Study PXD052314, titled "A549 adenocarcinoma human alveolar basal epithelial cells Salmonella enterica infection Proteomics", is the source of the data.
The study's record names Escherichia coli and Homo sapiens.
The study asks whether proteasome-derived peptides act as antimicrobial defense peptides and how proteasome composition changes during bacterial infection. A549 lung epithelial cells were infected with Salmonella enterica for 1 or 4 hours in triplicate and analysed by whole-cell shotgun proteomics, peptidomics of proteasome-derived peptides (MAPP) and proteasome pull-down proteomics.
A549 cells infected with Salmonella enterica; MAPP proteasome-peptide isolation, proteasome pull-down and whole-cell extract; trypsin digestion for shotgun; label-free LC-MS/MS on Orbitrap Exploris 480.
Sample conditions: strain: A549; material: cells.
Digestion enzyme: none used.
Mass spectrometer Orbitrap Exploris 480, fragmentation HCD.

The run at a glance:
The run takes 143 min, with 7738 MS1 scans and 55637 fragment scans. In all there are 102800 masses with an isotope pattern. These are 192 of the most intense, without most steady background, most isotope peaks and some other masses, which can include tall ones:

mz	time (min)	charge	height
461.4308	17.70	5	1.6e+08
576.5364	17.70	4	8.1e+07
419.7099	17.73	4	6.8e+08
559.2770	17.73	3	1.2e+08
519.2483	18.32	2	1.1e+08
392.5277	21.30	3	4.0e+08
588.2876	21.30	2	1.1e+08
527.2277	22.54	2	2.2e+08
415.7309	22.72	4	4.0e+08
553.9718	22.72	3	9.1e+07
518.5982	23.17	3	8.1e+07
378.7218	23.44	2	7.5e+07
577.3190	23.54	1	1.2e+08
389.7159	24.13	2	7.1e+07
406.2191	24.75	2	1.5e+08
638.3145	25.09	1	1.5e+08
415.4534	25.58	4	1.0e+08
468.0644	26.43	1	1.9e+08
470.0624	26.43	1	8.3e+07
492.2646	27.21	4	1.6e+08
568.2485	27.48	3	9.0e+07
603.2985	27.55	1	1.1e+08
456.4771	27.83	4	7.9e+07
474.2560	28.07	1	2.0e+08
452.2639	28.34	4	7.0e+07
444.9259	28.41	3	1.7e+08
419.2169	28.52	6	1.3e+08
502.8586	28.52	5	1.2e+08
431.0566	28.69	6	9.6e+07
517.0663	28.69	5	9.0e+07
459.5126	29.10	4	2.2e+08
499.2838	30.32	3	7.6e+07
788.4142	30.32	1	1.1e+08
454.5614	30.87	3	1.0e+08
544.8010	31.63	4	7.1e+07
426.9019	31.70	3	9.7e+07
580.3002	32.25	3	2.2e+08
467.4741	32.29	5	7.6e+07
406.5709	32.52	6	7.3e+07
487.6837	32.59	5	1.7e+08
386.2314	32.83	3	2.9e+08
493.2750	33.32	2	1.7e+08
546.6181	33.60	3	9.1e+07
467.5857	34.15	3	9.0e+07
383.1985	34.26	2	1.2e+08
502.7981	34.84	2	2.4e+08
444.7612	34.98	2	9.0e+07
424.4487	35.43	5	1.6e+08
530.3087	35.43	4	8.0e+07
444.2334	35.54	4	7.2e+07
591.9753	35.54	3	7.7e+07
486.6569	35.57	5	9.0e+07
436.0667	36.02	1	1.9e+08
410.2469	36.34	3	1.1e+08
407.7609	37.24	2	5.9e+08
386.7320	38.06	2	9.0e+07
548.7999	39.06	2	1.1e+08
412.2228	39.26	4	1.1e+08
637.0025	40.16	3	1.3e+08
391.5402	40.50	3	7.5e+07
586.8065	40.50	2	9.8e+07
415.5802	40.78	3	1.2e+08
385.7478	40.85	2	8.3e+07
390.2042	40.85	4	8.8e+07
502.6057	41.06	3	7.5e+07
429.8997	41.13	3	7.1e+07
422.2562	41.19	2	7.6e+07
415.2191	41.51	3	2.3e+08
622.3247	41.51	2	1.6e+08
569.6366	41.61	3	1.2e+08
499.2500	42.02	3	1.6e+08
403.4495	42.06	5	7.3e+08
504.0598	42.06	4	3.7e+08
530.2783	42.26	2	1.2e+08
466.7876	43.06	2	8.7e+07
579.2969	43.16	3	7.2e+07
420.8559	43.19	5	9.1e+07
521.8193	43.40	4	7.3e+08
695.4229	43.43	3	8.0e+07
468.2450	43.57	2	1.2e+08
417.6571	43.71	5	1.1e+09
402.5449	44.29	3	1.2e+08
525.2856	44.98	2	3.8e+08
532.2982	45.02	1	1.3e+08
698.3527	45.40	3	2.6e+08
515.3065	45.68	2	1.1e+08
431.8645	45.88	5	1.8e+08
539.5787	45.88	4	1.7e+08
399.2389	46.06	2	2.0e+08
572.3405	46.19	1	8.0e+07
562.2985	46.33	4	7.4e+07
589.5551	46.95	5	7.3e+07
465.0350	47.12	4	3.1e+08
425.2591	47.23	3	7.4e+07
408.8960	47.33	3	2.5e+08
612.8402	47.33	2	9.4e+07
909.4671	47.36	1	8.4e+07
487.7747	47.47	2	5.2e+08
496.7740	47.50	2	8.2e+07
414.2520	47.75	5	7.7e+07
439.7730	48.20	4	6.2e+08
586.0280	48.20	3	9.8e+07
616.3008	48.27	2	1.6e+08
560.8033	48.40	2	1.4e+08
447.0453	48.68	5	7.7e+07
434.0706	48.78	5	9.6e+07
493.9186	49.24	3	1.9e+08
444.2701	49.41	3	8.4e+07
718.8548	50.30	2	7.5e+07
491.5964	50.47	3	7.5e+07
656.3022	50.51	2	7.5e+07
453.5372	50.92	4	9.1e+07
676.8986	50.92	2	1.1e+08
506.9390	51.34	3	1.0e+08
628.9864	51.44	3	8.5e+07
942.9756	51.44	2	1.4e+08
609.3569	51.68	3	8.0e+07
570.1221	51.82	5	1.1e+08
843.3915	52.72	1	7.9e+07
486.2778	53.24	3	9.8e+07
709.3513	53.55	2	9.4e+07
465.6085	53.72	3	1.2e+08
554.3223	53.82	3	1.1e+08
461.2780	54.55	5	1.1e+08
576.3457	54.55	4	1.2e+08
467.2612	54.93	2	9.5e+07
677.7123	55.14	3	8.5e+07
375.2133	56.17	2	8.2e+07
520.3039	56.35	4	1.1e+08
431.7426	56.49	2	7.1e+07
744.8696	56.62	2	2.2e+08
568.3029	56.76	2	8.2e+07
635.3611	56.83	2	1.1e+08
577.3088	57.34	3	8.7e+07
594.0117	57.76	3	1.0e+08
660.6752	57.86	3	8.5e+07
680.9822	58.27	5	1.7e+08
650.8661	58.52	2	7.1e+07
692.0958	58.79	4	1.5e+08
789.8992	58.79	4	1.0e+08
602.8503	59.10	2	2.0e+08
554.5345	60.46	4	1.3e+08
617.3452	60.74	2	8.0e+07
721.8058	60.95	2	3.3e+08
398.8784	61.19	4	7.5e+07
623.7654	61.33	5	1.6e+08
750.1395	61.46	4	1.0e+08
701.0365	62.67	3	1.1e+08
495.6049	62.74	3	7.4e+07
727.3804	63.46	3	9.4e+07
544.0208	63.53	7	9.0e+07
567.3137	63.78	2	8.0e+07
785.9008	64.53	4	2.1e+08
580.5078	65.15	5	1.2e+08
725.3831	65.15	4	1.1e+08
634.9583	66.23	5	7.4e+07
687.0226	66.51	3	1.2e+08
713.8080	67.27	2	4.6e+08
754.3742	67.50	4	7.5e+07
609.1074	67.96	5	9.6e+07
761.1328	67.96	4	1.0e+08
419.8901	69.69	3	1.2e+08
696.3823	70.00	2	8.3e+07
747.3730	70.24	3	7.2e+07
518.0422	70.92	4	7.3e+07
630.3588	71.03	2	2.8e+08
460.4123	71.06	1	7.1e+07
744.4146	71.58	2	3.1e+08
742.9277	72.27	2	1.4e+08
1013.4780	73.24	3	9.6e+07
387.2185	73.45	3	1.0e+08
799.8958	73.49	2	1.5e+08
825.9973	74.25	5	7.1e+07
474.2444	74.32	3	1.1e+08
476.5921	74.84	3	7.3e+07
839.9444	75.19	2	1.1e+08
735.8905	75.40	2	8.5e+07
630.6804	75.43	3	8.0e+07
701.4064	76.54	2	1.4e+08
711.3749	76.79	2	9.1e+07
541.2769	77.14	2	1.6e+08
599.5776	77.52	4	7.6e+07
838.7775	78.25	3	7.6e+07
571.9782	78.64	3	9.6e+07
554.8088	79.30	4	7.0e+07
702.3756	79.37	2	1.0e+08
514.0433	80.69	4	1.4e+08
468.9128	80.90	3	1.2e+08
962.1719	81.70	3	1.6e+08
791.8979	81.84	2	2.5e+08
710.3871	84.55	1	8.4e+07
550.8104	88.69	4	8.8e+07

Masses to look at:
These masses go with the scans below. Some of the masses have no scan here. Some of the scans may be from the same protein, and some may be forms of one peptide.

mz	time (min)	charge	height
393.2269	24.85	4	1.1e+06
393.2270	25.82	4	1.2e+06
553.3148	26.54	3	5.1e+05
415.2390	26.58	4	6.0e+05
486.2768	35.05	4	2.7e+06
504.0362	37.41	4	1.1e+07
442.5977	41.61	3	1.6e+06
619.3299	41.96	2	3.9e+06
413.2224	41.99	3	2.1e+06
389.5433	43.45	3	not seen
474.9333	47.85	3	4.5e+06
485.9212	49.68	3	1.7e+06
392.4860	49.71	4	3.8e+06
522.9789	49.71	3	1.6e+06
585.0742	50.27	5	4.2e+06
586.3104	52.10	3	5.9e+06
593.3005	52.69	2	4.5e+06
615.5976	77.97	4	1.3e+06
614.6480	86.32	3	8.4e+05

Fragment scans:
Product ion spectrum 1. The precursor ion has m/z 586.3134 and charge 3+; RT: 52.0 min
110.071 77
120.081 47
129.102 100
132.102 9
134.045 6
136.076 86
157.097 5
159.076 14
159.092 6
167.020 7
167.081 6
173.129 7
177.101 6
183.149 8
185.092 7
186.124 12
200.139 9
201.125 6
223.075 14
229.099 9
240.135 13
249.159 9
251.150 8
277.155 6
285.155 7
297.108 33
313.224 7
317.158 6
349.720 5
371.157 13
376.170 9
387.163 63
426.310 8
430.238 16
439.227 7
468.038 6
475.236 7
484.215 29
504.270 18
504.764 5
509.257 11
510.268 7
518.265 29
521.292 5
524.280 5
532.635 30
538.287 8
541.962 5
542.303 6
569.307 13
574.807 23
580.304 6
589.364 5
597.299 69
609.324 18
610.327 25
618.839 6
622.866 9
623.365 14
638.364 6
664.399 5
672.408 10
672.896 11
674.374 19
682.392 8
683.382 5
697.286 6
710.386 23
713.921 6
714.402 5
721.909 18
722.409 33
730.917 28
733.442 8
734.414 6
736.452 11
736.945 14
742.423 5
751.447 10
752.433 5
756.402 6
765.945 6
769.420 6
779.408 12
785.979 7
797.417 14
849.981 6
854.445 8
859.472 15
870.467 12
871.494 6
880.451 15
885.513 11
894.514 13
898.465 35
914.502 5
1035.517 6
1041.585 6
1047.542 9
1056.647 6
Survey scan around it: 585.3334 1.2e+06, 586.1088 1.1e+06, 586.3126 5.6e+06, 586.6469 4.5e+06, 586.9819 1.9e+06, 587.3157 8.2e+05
First choice: RDDPIISTHLAKLYD 99%
Protein: 26S proteasome non-ATPase regulatory subunit 11 (PSMD11, O00231)
Labelled peaks:
- imm H, 110.07
- y1, 134.05
- imm Y, 136.08
- int IS-CO, 173.13
- int AK, 200.14
- int IS, 201.13
- int LY-CO, 249.16
- int HL, 251.15
- int LY, 277.16
- y2, 297.11
- int LAK, 313.22
- b3, 387.16
- int LAKL, 426.31
- y7 2+, 430.24
- int ISTH, 439.23
- b4, 484.22
- b9-H2O 2+, 509.26
- b9 2+, 518.27
- y9 2+, 524.28
- y4, 538.29
- a5, 569.31
- b10 2+, 574.81
- prec-H2O 3+, 580.30
- b5, 597.30
- y5, 609.32
- b11 2+, 610.33
- b12 2+, 674.37
- a6, 682.39
- b6, 710.39
- b13-H2O 2+, 721.91
- y6, 722.41
- b13 2+, 730.92
- a7, 769.42
- b7-H2O, 779.41
- b7, 797.42
- y7, 859.47
- a8, 870.47
- b8-H2O, 880.45
- b8, 898.47
- b9, 1035.52
- y9, 1047.54

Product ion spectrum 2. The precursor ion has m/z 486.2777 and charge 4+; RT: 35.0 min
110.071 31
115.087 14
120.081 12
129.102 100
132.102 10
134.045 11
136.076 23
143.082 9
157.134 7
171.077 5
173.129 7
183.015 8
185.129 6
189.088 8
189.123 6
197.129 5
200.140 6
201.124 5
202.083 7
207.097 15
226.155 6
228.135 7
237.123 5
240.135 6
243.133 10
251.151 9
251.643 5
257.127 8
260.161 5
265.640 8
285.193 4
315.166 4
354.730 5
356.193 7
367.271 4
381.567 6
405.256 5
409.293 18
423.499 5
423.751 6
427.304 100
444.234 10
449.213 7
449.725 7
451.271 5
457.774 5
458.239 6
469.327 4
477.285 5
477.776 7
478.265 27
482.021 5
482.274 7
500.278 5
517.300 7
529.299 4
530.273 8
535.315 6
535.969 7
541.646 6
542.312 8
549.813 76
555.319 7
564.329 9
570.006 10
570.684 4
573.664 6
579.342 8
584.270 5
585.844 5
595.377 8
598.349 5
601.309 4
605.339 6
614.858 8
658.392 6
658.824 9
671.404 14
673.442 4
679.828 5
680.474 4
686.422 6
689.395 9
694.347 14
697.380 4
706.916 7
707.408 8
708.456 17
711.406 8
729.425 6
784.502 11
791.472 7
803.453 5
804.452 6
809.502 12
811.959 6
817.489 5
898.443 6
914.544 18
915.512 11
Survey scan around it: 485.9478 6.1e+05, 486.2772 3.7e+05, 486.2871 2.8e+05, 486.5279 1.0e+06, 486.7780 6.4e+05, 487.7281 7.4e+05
First choice: KTYHALSNLPKARAALTS 99%
Protein: 26S proteasome non-ATPase regulatory subunit 11 (PSMD11, O00231)
Labelled peaks:
- imm H, 110.07
- imm Y, 136.08
- y2-H2O, 189.09
- y2, 207.10
- b4-NH3 2+, 257.13
- b4 2+, 265.64
- int LSN, 315.17
- b8-NH3 2+, 449.73
- y9 2+, 457.77
- b8 2+, 458.24
- prec-NH3 4+, 482.02
- prec-NH3 4+ 13C, 482.27
- y15 3+, 517.30
- b4, 530.27
- b15 3+, 541.65
- b16 3+, 579.34
- b5, 601.31
- y17 3+, 605.34
- y12 2+, 614.86
- y13 2+, 671.40
- y7, 689.40
- b6-NH3, 697.38
- y14 2+, 706.92
- b15-NH3 2+, 803.45
- b15 2+, 811.96
- y8, 817.49
- b8-NH3, 898.44
- y9, 914.54

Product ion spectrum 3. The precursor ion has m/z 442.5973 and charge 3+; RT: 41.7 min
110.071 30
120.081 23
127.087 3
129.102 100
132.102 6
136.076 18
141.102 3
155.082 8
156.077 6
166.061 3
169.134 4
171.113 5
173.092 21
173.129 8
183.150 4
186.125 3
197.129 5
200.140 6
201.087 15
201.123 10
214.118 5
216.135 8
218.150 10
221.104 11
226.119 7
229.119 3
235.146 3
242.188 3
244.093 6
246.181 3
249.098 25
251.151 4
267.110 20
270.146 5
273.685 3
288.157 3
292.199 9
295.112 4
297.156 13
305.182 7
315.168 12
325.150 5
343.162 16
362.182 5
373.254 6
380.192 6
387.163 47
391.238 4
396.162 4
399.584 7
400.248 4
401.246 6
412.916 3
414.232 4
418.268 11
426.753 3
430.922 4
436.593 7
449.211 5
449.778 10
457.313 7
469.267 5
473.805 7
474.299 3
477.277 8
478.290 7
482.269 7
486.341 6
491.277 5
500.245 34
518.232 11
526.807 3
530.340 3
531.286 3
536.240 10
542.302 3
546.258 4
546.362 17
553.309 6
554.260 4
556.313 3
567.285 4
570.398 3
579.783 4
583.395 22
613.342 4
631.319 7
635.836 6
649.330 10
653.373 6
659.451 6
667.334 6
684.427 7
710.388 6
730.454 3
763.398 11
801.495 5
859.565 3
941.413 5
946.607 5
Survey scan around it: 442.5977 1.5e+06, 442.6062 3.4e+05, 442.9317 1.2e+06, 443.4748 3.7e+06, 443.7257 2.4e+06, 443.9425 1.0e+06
First choice: EHISSLIKLSKA 99%
Protein: 26S proteasome non-ATPase regulatory subunit 11 (PSMD11, O00231)
Labelled peaks:
- imm H, 110.07
- y2-H2O, 200.14
- y2-NH3, 201.12
- y2, 218.15
- b2-H2O, 249.10
- b2, 267.11
- y5 2+, 273.69
- y3-NH3, 288.16
- y3, 305.18
- b3-H2O, 362.18
- b3, 380.19
- y11 3+, 399.58
- y4-H2O, 400.25
- y4-NH3, 401.25
- y4, 418.27
- prec-H2O 3+, 436.59
- b4-H2O, 449.21
- int KLSK, 457.31
- y9 2+, 473.81
- y10 2+, 530.34
- b5-H2O, 536.24
- y5, 546.36
- b5, 554.26
- b6-H2O, 649.33
- y6, 659.45
- b6, 667.33
- y8, 859.57
- y9, 946.61

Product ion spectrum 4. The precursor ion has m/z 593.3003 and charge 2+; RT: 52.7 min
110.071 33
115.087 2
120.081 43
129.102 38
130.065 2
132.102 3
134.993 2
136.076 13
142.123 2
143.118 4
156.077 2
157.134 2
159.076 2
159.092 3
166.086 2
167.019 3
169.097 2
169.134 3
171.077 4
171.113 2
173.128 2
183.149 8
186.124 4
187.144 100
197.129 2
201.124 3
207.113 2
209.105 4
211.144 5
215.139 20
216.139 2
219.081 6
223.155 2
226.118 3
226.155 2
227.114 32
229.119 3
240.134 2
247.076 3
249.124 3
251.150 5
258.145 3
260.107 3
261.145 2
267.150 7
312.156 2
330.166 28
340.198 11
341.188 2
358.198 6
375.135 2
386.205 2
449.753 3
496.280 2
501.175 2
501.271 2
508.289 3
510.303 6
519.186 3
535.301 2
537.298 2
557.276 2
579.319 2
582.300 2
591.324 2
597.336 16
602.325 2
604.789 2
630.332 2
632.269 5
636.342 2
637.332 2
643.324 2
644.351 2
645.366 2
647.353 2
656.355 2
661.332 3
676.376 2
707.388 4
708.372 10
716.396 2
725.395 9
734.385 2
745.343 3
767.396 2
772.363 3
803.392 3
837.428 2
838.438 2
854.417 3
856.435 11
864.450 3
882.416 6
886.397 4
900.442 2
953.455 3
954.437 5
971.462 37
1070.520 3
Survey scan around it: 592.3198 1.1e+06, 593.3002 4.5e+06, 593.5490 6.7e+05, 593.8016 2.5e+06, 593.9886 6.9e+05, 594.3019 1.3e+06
First choice: TLDMQSGIIHA 99%
Protein: 26S proteasome non-ATPase regulatory subunit 11 (PSMD11, O00231)
Labelled peaks:
- imm H, 110.07
- int GI-CO, 143.12
- int GI, 171.11
- a2, 187.14
- b2-H2O, 197.13
- int LD-CO, 201.12
- y2-H2O, 209.11
- b2, 215.14
- int DM-CO, 219.08
- int IH-CO, 223.16
- y2, 227.11
- int LD, 229.12
- int SGI-H2O, 240.13
- int DM, 247.08
- int IH, 251.15
- int SGI, 258.15
- int MQ, 260.11
- b3-H2O, 312.16
- b3, 330.17
- y3, 340.20
- int DMQ, 375.14
- int QSGI, 386.21
- y5, 510.30
- y6-H2O, 579.32
- y6, 597.34
- y7-H2O, 707.39
- y7-NH3, 708.37
- y7, 725.40
- y8, 856.44
- y9-H2O, 953.46
- y9-NH3, 954.44
- y9, 971.46

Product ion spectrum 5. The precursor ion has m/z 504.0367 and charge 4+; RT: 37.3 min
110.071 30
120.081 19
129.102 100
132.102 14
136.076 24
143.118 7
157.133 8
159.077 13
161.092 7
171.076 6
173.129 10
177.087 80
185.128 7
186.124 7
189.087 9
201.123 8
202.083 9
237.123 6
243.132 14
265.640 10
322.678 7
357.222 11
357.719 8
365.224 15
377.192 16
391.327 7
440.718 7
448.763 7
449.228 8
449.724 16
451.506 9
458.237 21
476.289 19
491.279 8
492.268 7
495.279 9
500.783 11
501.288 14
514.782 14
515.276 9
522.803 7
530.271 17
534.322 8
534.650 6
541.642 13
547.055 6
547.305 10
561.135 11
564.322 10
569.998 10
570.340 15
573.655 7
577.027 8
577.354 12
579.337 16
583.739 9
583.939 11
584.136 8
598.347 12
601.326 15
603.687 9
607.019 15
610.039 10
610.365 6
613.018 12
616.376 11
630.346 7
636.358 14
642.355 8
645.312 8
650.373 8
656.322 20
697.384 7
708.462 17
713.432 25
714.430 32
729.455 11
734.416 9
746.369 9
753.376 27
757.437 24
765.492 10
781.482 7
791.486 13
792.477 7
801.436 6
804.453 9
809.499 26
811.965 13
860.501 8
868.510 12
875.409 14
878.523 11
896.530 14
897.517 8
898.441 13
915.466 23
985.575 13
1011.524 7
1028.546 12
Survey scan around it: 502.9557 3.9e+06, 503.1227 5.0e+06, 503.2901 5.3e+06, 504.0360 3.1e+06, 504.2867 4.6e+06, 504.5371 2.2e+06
Against scan 2, this peptide measures about 71.04 Da heavier. Recurring here: scan 2's b4, b4 2+, b8 2+, b15 2+, b15 3+ and b16 3+. Shifted by that mass, divided by the ion's charge: scan 2's y9 to 985.58 (y10 here), y12 2+ to 650.37 (y13 2+ here).
First choice: KTYHALSNLPKARAALTSA 90%
Protein: 26S proteasome non-ATPase regulatory subunit 11 (PSMD11, O00231)
Labelled peaks:
- imm H, 110.07
- imm Y, 136.08
- y2-H2O, 159.08
- y2, 177.09
- b4 2+, 265.64
- a3, 365.22
- b8-H2O 2+, 449.23
- b8-NH3 2+, 449.72
- b8 2+, 458.24
- b9 2+, 514.78
- y6-H2O, 515.28
- b4, 530.27
- b15 3+, 541.64
- b16 3+, 579.34
- y12-NH3 2+, 598.35
- b17 3+, 613.02
- y13 2+, 650.37
- b7, 801.44
- b15 2+, 811.97
- b16 2+, 868.51
- b8-NH3, 898.44
- b8, 915.47
- y10, 985.58
- b9-NH3, 1011.52
- b9, 1028.55

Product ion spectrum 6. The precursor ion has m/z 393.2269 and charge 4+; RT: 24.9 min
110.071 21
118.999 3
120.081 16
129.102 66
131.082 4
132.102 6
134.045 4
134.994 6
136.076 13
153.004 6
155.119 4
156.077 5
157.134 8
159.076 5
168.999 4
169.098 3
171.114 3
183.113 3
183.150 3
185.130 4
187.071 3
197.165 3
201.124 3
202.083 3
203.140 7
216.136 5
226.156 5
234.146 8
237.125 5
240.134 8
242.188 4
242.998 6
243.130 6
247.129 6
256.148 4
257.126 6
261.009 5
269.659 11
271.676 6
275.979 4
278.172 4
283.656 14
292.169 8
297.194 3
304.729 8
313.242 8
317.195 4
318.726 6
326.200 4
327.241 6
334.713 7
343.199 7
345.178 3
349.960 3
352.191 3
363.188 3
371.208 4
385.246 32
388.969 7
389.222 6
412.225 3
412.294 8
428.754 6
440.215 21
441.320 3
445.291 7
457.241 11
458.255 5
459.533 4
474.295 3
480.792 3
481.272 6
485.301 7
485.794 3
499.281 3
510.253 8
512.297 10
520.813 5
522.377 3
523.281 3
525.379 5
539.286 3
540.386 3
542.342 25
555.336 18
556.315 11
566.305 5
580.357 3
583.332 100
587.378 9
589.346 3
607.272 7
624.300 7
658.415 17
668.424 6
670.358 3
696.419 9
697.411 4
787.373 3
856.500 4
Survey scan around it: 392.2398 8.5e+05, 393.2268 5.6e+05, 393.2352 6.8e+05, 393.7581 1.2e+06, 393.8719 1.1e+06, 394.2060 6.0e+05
Compared with scan 2, this peptide measures about 372.20 Da lighter. Moved by the same mass, divided by the ion's charge: scan 2's y7 to 317.20 (y3 here), y8 to 445.29 (y4 here), y9 to 542.34 (y5 here), y9 2+ to 271.68 (y5 2+ here), y12 2+ to 428.75 (y8 2+ here).
First choice: KTYHALSNLPKARA 99%
Protein: 26S proteasome non-ATPase regulatory subunit 11 (PSMD11, O00231)
Labelled peaks:
- imm H, 110.07
- imm Y, 136.08
- b4-NH3 2+, 257.13
- y5 2+, 271.68
- y3, 317.20
- prec-NH3 4+, 388.97
- prec-NH3 4+ 13C, 389.22
- y8 2+, 428.75
- y4, 445.29
- y13 3+, 481.27
- y9 2+, 485.30
- y10-NH3 2+, 512.30
- y10 2+, 520.81
- y5, 542.34
- y11 2+, 589.35
- y8, 856.50

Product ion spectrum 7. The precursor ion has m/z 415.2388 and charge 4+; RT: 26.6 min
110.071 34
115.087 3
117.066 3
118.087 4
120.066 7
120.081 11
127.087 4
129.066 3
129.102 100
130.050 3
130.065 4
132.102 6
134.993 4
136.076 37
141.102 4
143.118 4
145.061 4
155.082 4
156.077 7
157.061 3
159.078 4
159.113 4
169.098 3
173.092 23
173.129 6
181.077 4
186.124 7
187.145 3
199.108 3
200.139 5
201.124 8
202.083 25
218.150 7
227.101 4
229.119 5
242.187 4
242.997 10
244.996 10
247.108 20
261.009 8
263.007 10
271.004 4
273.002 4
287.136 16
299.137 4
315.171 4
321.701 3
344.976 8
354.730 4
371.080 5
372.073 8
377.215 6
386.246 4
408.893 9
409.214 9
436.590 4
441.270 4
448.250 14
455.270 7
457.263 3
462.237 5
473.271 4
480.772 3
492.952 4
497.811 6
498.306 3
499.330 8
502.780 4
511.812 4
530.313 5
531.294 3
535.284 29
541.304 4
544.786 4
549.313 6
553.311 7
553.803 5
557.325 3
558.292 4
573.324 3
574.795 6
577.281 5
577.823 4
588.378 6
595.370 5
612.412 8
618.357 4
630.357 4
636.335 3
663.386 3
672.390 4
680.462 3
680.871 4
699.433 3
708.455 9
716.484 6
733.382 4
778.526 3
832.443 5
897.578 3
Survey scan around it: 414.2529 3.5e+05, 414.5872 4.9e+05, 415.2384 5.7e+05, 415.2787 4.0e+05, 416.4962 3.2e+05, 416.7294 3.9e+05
First choice: SNLPKARAALTSARTT 90%
Protein: 26S proteasome non-ATPase regulatory subunit 11 (PSMD11, O00231)
Labelled peaks:
- y1, 120.07
- b2, 202.08
- b3, 315.17
- y3, 377.22
- y4, 448.25
- b9 2+, 455.27
- b10 2+, 511.81
- y5, 535.28
- y6, 636.34
- y13-H2O 2+, 663.39
- y13 2+, 672.39

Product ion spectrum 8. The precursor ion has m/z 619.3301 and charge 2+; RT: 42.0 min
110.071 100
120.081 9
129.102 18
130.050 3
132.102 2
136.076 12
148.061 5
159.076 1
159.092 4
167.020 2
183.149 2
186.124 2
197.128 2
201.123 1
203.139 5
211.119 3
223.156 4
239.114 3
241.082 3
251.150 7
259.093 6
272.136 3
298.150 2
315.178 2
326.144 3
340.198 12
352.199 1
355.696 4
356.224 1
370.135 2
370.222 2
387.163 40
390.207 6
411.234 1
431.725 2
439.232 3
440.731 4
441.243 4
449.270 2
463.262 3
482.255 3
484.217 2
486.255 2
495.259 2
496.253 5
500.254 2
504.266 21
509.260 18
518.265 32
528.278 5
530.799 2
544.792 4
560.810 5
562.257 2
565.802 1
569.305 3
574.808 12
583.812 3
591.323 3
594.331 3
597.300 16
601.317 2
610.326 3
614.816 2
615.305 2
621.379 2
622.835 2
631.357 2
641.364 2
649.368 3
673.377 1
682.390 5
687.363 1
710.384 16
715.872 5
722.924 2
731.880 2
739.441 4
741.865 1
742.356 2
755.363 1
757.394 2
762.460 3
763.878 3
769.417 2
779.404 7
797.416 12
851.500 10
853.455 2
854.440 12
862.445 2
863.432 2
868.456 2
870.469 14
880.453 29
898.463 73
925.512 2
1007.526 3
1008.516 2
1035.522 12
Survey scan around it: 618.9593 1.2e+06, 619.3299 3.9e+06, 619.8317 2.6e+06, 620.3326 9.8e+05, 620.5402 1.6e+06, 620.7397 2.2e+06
Against scan 1, this peptide measures about 519.27 Da lighter. The peaks in common include that scan's b4, b5, b6, b7, b8, b9, b9 2+ and b10 2+. Moved by the same mass: that scan's y6 to 203.14 (y2 here), y7 to 340.20 (y3 here), y9 to 528.28 (y5 here).
First choice: RDDPIISTHLA 99%
Protein: 26S proteasome non-ATPase regulatory subunit 11 (PSMD11, O00231)
Labelled peaks:
- imm H, 110.07
- int IS, 201.12
- y2, 203.14
- int TH-CO, 211.12
- int HL-CO, 223.16
- int TH, 239.11
- int HL, 251.15
- b2, 272.14
- int STH, 326.14
- y3, 340.20
- int THL, 352.20
- b6 2+, 355.70
- b3-NH3, 370.14
- b3, 387.16
- b7-H2O 2+, 390.21
- int ISTH, 439.23
- b8-H2O 2+, 440.73
- y4, 441.24
- b4, 484.22
- b9-H2O 2+, 509.26
- b9 2+, 518.27
- y5, 528.28
- b10-H2O 2+, 565.80
- a5, 569.31
- b10 2+, 574.81
- b5, 597.30
- prec-H2O 2+, 610.33
- y6, 641.36
- int PIISTH, 649.37
- a6, 682.39
- b6, 710.38
- a7, 769.42
- b7-H2O, 779.40
- b7, 797.42
- y8, 851.50
- a8, 870.47
- b8-H2O, 880.45
- b8, 898.46
- a9, 1007.53
- b9, 1035.52

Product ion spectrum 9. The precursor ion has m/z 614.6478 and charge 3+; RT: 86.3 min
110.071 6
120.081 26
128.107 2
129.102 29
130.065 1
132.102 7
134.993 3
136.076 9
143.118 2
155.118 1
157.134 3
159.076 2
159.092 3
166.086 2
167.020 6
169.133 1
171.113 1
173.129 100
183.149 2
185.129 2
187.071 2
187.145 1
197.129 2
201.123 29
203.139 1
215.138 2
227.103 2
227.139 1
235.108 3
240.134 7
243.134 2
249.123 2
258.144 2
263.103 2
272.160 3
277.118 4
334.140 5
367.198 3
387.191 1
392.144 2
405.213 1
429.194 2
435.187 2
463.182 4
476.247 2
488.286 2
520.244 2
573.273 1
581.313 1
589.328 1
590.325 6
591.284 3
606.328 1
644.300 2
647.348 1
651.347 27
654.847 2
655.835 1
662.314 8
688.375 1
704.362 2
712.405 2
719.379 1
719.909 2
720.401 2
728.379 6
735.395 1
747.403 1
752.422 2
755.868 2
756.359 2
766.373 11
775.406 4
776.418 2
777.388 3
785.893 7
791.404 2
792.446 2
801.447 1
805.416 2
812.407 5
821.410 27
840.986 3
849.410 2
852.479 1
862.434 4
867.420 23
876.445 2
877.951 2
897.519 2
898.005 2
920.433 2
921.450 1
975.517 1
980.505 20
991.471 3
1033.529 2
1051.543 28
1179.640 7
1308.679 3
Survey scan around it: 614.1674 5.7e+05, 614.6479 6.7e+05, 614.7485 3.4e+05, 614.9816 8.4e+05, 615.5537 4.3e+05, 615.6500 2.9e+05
First choice: SLADFEKALTDYRAEL 99%
Protein: 26S proteasome non-ATPase regulatory subunit 11 (PSMD11, O00231)
Labelled peaks:
- imm F, 120.08
- y1, 132.10
- imm Y, 136.08
- int LA-CO, 157.13
- int AD-CO, 159.08
- a2, 173.13
- int LA, 185.13
- int AD, 187.07
- int LT-CO, 187.15
- int LT-H2O, 197.13
- b2, 201.12
- int LT, 215.14
- int DF-CO, 235.11
- int EK-H2O, 240.13
- y2-H2O, 243.13
- int FE-CO, 249.12
- int EK, 258.14
- int DF, 263.10
- b3, 272.16
- int FE, 277.12
- int ADF, 334.14
- b4, 387.19
- int DFE, 392.14
- int FEK, 405.21
- int ADFE, 463.18
- y4, 488.29
- int DFEK, 520.24
- y10-H2O 2+, 581.31
- y10 2+, 590.33
- y5, 651.35
- y11 2+, 654.85
- y12-H2O 2+, 719.38
- y12 2+, 728.38
- y6, 766.37
- y13 2+, 785.89
- y14-H2O 2+, 812.41
- y14 2+, 821.41
- y7-H2O, 849.41
- b8, 862.43
- y7, 867.42
- y15 2+, 877.95
- b9, 975.52
- y8, 980.51
- y9-H2O, 1033.53
- y9, 1051.54
- y10, 1179.64
- y11, 1308.68

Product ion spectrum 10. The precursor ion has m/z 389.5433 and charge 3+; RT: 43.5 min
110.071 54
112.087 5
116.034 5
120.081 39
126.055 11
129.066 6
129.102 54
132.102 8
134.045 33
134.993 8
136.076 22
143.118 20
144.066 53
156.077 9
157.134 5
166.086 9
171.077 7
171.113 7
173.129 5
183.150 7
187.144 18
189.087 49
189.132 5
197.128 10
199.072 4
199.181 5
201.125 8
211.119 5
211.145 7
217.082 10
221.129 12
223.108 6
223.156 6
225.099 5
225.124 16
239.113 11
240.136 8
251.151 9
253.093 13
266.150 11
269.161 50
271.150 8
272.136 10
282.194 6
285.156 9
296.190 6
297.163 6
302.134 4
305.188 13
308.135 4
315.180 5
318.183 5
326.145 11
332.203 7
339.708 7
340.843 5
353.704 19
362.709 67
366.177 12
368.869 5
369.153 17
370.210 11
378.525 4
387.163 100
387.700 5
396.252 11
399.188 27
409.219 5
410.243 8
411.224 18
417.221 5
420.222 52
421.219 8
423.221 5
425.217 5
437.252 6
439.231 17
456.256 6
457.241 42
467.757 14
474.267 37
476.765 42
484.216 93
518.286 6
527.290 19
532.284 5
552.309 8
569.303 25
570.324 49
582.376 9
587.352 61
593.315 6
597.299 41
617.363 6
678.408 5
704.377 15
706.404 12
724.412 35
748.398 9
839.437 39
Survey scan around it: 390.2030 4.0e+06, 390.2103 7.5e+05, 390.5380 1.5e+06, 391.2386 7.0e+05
Relative to scan 8, the neutral mass is about 71.04 Da lighter. Shared peaks include that scan's b2, b3, b4 and b5. Moved by the same mass: scan 8's y2 to 132.10 (y1 here), y3 to 269.16 (y2 here), y4 to 370.21 (y3 here), y5 to 457.24 (y4 here), y6 to 570.32 (y5 here).
First choice: RDDPIISTHL 99%
Protein: 26S proteasome non-ATPase regulatory subunit 11 (PSMD11, O00231)
Labelled peaks:
- imm H, 110.07
- imm R-NH3, 112.09
- y1, 132.10
- y2-H2O, 251.15
- y2, 269.16
- b2, 272.14
- int STH-H2O, 308.14
- int STH, 326.15
- b3-H2O, 369.15
- y3, 370.21
- b3, 387.16
- y4-H2O, 439.23
- y4, 457.24
- b4, 484.22
- y5-H2O, 552.31
- a5, 569.30
- y5, 570.32
- b5, 597.30
Probably mixed in: DTLDHIRALD, 3+, precursor 390.20. Ions: y1 134.05, b2 217.08, y4 474.27, y5 587.35, y6 724.41, y7 839.44

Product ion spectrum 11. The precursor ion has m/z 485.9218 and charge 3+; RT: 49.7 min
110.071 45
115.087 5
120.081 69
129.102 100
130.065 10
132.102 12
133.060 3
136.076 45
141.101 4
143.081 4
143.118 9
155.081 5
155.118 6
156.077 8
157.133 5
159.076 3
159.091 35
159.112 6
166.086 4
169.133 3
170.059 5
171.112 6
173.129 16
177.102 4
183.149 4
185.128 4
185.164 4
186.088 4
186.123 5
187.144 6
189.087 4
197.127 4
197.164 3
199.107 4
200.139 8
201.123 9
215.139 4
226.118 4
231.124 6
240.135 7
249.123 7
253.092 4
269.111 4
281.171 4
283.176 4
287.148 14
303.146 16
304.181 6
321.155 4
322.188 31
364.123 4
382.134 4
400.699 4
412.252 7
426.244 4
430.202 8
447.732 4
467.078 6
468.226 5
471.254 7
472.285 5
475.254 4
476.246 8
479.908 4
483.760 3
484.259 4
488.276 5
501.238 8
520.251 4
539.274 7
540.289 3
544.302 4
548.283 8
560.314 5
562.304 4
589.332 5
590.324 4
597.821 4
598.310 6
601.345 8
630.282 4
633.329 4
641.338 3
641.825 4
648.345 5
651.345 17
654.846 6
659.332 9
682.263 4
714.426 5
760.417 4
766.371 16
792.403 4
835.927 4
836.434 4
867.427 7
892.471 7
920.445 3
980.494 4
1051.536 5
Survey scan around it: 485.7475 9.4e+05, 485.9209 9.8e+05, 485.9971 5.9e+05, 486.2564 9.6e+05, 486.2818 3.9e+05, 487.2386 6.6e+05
Against scan 9, this peptide measures about 386.18 Da lighter. Shared peaks include that scan's y4, y5, y6, y7, y8, y9, y10 2+ and y11 2+. Moved by the same mass: that scan's b8 to 476.25 (b4 here), b9 to 589.33 (b5 here).
First choice: FEKALTDYRAEL 99%
Protein: 26S proteasome non-ATPase regulatory subunit 11 (PSMD11, O00231)
Labelled peaks:
- imm F, 120.08
- y1, 132.10
- imm Y, 136.08
- a2, 249.12
- y4-NH3, 471.25
- b4, 476.25
- prec-H2O 3+, 479.91
- y4, 488.28
- int YRAE, 520.25
- b5, 589.33
- y10 2+, 590.32
- b10 2+, 598.31
- y5-H2O, 633.33
- y5, 651.35
- y11 2+, 654.85
- y6, 766.37
- y7, 867.43
- y8, 980.49
- y9, 1051.54

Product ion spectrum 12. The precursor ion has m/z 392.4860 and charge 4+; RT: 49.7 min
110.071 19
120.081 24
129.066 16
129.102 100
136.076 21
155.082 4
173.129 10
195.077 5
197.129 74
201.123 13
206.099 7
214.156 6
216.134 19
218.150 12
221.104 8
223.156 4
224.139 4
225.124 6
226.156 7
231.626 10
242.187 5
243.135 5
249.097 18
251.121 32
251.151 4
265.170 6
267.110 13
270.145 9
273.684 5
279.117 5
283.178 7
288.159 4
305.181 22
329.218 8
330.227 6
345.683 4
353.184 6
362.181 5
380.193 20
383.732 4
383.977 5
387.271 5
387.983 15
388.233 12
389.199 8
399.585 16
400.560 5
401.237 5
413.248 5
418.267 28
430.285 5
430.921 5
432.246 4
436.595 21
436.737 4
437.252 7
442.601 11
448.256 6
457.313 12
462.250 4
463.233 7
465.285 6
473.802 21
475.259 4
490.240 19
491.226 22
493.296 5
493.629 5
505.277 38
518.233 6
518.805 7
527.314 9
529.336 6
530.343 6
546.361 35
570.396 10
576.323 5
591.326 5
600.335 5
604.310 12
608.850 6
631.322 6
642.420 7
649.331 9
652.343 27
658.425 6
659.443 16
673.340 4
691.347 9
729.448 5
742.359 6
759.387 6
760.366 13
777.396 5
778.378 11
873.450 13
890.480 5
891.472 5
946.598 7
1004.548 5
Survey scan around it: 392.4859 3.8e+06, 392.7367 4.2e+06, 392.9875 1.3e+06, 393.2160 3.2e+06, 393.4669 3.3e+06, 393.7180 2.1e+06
Compared with scan 3, the neutral mass is about 241.14 Da heavier. The peaks in common include scan 3's y4, y5, y5 2+, y6, y9, y9 2+, y10 2+ and y11 3+.
First choice: QIEHISSLIKLSKA 99%
Protein: 26S proteasome non-ATPase regulatory subunit 11 (PSMD11, O00231)
Labelled peaks:
- imm H, 110.07
- y2-NH3, 201.12
- a2, 214.16
- y2, 218.15
- b2-H2O, 224.14
- b2-NH3, 225.12
- y5-NH3 2+, 265.17
- y5 2+, 273.68
- y3-NH3, 288.16
- y3, 305.18
- int KLS, 329.22
- y6 2+, 330.23
- b6-H2O 2+, 345.68
- b3-H2O, 353.18
- int IEH-H2O, 362.18
- int IEH, 380.19
- prec-H2O 4+, 387.98
- prec-NH3 4+, 388.23
- b7-H2O 2+, 389.20
- y11 3+, 399.59
- y4-NH3, 401.24
- y4, 418.27
- y8 2+, 430.29
- y12 3+, 442.60
- int KLSK, 457.31
- y9-NH3 2+, 465.29
- y9 2+, 473.80
- b4-H2O, 490.24
- b4-NH3, 491.23
- b13 3+, 493.30
- b13 3+ 13C, 493.63
- y5-NH3, 529.34
- y10 2+, 530.34
- y5, 546.36
- b5-NH3, 604.31
- y6-NH3, 642.42
- y6, 659.44
- b6-NH3, 691.35
- b7-H2O, 777.40
- b7-NH3, 778.38
- b8-H2O, 890.48
- y9, 946.60
- b9-NH3, 1004.55

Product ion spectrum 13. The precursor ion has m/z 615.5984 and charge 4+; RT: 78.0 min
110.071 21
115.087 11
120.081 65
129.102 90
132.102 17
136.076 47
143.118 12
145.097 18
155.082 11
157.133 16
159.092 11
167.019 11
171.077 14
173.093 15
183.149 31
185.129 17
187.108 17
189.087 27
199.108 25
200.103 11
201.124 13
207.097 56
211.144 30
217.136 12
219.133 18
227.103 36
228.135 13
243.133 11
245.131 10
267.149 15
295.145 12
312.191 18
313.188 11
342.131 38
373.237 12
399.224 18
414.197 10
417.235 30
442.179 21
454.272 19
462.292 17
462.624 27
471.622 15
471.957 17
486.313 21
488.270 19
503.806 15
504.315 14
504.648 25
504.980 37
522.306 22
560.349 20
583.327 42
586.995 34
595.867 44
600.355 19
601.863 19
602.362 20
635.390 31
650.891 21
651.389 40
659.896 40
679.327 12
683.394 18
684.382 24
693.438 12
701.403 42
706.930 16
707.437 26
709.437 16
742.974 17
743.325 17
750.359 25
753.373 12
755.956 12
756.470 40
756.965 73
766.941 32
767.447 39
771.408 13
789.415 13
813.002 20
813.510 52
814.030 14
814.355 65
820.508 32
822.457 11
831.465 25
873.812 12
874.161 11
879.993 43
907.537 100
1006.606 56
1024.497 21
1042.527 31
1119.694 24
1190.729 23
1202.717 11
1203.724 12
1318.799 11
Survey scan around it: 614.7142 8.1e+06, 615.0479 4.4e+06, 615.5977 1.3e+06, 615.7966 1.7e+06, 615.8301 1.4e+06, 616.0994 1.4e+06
First choice: KIMLNTPEDVQALVSGKLALRY 99%
Protein: 26S proteasome non-ATPase regulatory subunit 11 (PSMD11, O00231)
Labelled peaks:
- imm Y, 136.08
- int QAL, 313.19
- int PED, 342.13
- int DVQA, 414.20
- y8 2+, 454.27
- b4, 486.31
- y9 2+, 503.81
- y4, 522.31
- y10 2+, 560.35
- b5-NH3, 583.33
- y16 3+, 587.00
- y11 2+, 595.87
- b5, 600.36
- y5, 635.39
- y12-H2O 2+, 650.89
- y12-NH3 2+, 651.39
- y12 2+, 659.90
- b6-H2O, 683.39
- b6-NH3, 684.38
- b6, 701.40
- y13 2+, 709.44
- y14 2+, 766.94
- y14 2+ 13C, 767.45
- y7, 820.51
- y15-H2O 2+, 822.46
- y15 2+, 831.47
- y16 2+, 879.99
- y8, 907.54
- y9, 1006.61
- b9, 1042.53
- y10, 1119.69
- y11, 1190.73
- y12, 1318.80

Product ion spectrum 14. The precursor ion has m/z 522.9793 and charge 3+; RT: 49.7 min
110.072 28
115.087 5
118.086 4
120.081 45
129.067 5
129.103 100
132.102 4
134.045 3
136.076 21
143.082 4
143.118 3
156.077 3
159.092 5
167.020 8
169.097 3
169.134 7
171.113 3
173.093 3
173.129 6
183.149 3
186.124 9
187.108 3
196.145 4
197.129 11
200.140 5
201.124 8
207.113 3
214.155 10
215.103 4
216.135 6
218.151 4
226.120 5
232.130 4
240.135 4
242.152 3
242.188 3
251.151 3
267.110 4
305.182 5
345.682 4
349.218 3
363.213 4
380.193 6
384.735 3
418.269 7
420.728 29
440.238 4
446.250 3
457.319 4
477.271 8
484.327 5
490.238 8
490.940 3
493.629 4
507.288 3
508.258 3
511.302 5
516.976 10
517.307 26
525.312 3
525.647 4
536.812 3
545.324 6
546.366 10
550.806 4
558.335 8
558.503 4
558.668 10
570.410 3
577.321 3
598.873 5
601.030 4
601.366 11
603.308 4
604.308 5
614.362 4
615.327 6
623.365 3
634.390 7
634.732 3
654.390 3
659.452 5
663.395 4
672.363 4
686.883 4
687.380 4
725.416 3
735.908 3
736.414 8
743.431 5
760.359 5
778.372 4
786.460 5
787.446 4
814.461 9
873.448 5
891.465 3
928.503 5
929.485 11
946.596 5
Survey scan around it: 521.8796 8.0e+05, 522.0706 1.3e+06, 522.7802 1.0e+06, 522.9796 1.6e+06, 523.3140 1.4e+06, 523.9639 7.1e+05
Same neutral mass as scan 12, in a different charge state and at about the same time. The peaks in common include scan 12's y2, y3, y4, y5, y6 and y9.
First choice: QIEHISSLIKLSKA 99%
Protein: 26S proteasome non-ATPase regulatory subunit 11 (PSMD11, O00231)
Labelled peaks:
- imm H, 110.07
- y2-H2O, 200.14
- y2-NH3, 201.12
- a2, 214.16
- y2, 218.15
- b2, 242.15
- y3, 305.18
- b6-H2O 2+, 345.68
- int IEH, 380.19
- y4, 418.27
- int KLSK, 457.32
- b4-H2O, 490.24
- b4, 508.26
- prec-H2O 3+, 516.98
- prec-NH3 3+, 517.31
- y5, 546.37
- y11 2+, 598.87
- b5-NH3, 604.31
- b11-NH3 2+, 623.37
- y12-H2O 2+, 654.39
- y6, 659.45
- y12 2+, 663.40
- b7-NH3, 778.37
- b8-NH3, 891.47
- y9, 946.60

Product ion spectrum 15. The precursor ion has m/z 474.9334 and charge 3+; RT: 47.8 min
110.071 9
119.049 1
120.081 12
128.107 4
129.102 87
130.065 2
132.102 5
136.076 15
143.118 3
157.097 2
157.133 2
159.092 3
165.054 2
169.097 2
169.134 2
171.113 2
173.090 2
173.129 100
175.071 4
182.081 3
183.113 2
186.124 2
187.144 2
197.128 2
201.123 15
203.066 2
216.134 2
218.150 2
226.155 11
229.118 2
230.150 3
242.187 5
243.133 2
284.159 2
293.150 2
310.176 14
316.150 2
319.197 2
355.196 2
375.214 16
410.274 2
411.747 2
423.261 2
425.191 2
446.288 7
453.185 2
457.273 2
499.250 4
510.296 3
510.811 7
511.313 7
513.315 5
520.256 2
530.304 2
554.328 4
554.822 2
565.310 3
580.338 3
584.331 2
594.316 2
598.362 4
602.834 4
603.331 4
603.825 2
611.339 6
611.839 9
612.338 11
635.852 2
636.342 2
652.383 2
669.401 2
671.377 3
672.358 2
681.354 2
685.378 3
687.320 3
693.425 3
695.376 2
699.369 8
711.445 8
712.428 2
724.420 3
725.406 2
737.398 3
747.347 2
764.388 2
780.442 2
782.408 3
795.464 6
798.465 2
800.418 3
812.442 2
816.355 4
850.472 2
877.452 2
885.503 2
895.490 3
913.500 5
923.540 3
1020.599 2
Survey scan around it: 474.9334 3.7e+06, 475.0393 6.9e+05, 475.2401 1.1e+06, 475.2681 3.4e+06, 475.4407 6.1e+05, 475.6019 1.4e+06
First choice: SIDSPKAITSLKY 99%
Protein: 26S proteasome non-ATPase regulatory subunit 11 (PSMD11, O00231)
Labelled peaks:
- imm Y, 136.08
- a2, 173.13
- int DS-CO, 175.07
- y1, 182.08
- b2-H2O, 183.11
- b2, 201.12
- int DS, 203.07
- int PK, 226.16
- int ID, 229.12
- int LK, 242.19
- y2-NH3, 293.15
- y2, 310.18
- b3, 316.15
- int PKAI, 410.27
- y3, 423.26
- y4, 510.30
- y9 2+, 510.81
- y9 2+ 13C, 511.31
- y10 2+, 554.33
- y5-NH3, 594.32
- y11-H2O 2+, 602.83
- y11-NH3 2+, 603.33
- y5, 611.34
- y11 2+, 611.84
- y11 2+ 13C, 612.34
- a7, 671.38
- b7-H2O, 681.35
- b7, 699.37
- y6, 724.42
- y7, 795.46
- b8, 812.44
- a9, 885.50
- b9-H2O, 895.49
- b9, 913.50
- y9, 1020.60

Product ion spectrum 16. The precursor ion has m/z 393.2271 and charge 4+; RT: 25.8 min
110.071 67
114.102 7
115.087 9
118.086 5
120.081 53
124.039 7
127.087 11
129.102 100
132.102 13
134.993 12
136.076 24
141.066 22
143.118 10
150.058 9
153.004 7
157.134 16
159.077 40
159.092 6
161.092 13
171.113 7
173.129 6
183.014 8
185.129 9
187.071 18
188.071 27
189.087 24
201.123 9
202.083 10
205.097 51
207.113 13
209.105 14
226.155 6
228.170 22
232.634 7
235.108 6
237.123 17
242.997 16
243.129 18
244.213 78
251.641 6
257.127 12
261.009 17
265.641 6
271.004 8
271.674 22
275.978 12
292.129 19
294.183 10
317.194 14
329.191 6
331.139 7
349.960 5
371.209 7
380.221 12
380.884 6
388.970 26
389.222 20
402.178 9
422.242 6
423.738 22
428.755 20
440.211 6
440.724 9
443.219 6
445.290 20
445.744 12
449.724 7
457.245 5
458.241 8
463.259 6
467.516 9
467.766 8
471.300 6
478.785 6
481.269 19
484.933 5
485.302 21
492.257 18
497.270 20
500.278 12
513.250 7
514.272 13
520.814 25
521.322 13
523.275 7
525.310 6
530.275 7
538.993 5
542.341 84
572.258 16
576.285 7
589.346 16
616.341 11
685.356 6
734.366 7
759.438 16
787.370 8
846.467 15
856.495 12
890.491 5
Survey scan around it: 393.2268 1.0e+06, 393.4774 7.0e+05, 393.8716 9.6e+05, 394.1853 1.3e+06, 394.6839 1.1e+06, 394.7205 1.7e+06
Same precursor as scan 6. The peaks in common include scan 6's y5, y5 2+, y8, y8 2+, y9 2+, y10 2+, y11 2+ and y13 3+.
First choice: KTYHALSNLPKARA 99%
Protein: 26S proteasome non-ATPase regulatory subunit 11 (PSMD11, O00231)
Labelled peaks:
- imm H, 110.07
- imm Y, 136.08
- b4-NH3 2+, 257.13
- b4 2+, 265.64
- y5 2+, 271.67
- y3, 317.19
- prec-NH3 4+, 388.97
- prec-NH3 4+ 13C, 389.22
- int TYH, 402.18
- y8 2+, 428.76
- y4, 445.29
- b8-NH3 2+, 449.72
- b8 2+, 458.24
- y13 3+, 481.27
- y9 2+, 485.30
- b4-NH3, 513.25
- y10 2+, 520.81
- y5-NH3, 525.31
- b4, 530.28
- y5, 542.34
- y11 2+, 589.35
- y8, 856.50

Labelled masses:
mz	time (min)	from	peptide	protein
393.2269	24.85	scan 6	KTYHALSNLPKARA	PSMD11
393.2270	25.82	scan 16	KTYHALSNLPKARA	PSMD11
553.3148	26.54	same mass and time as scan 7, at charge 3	SNLPKARAALTSARTT	PSMD11
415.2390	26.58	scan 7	SNLPKARAALTSARTT	PSMD11
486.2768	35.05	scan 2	KTYHALSNLPKARAALTS	PSMD11
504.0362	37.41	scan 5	KTYHALSNLPKARAALTSA	PSMD11
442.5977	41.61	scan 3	EHISSLIKLSKA	PSMD11
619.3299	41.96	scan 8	RDDPIISTHLA	PSMD11
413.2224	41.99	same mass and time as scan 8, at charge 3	RDDPIISTHLA	PSMD11
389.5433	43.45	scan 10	RDDPIISTHL	PSMD11
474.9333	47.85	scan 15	SIDSPKAITSLKY	PSMD11
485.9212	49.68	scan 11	FEKALTDYRAEL	PSMD11
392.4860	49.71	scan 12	QIEHISSLIKLSKA	PSMD11
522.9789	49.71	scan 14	QIEHISSLIKLSKA	PSMD11
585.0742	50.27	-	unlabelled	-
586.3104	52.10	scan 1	RDDPIISTHLAKLYD	PSMD11
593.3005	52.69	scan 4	TLDMQSGIIHA	PSMD11
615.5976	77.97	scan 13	KIMLNTPEDVQALVSGKLALRY	PSMD11
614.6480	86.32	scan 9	SLADFEKALTDYRAEL	PSMD11

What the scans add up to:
- Scans 1, 2, 3, 4, 5, 6, 7, 8, 9, 10, 11, 12, 13, 14, 15 and 16: 14 peptides of 26S proteasome non-ATPase regulatory subunit 11 (PSMD11, O00231). These scans cover residues 175-196, 209-219, 241-253, 258-279, 298-328 and 346-359 of its 422 residues.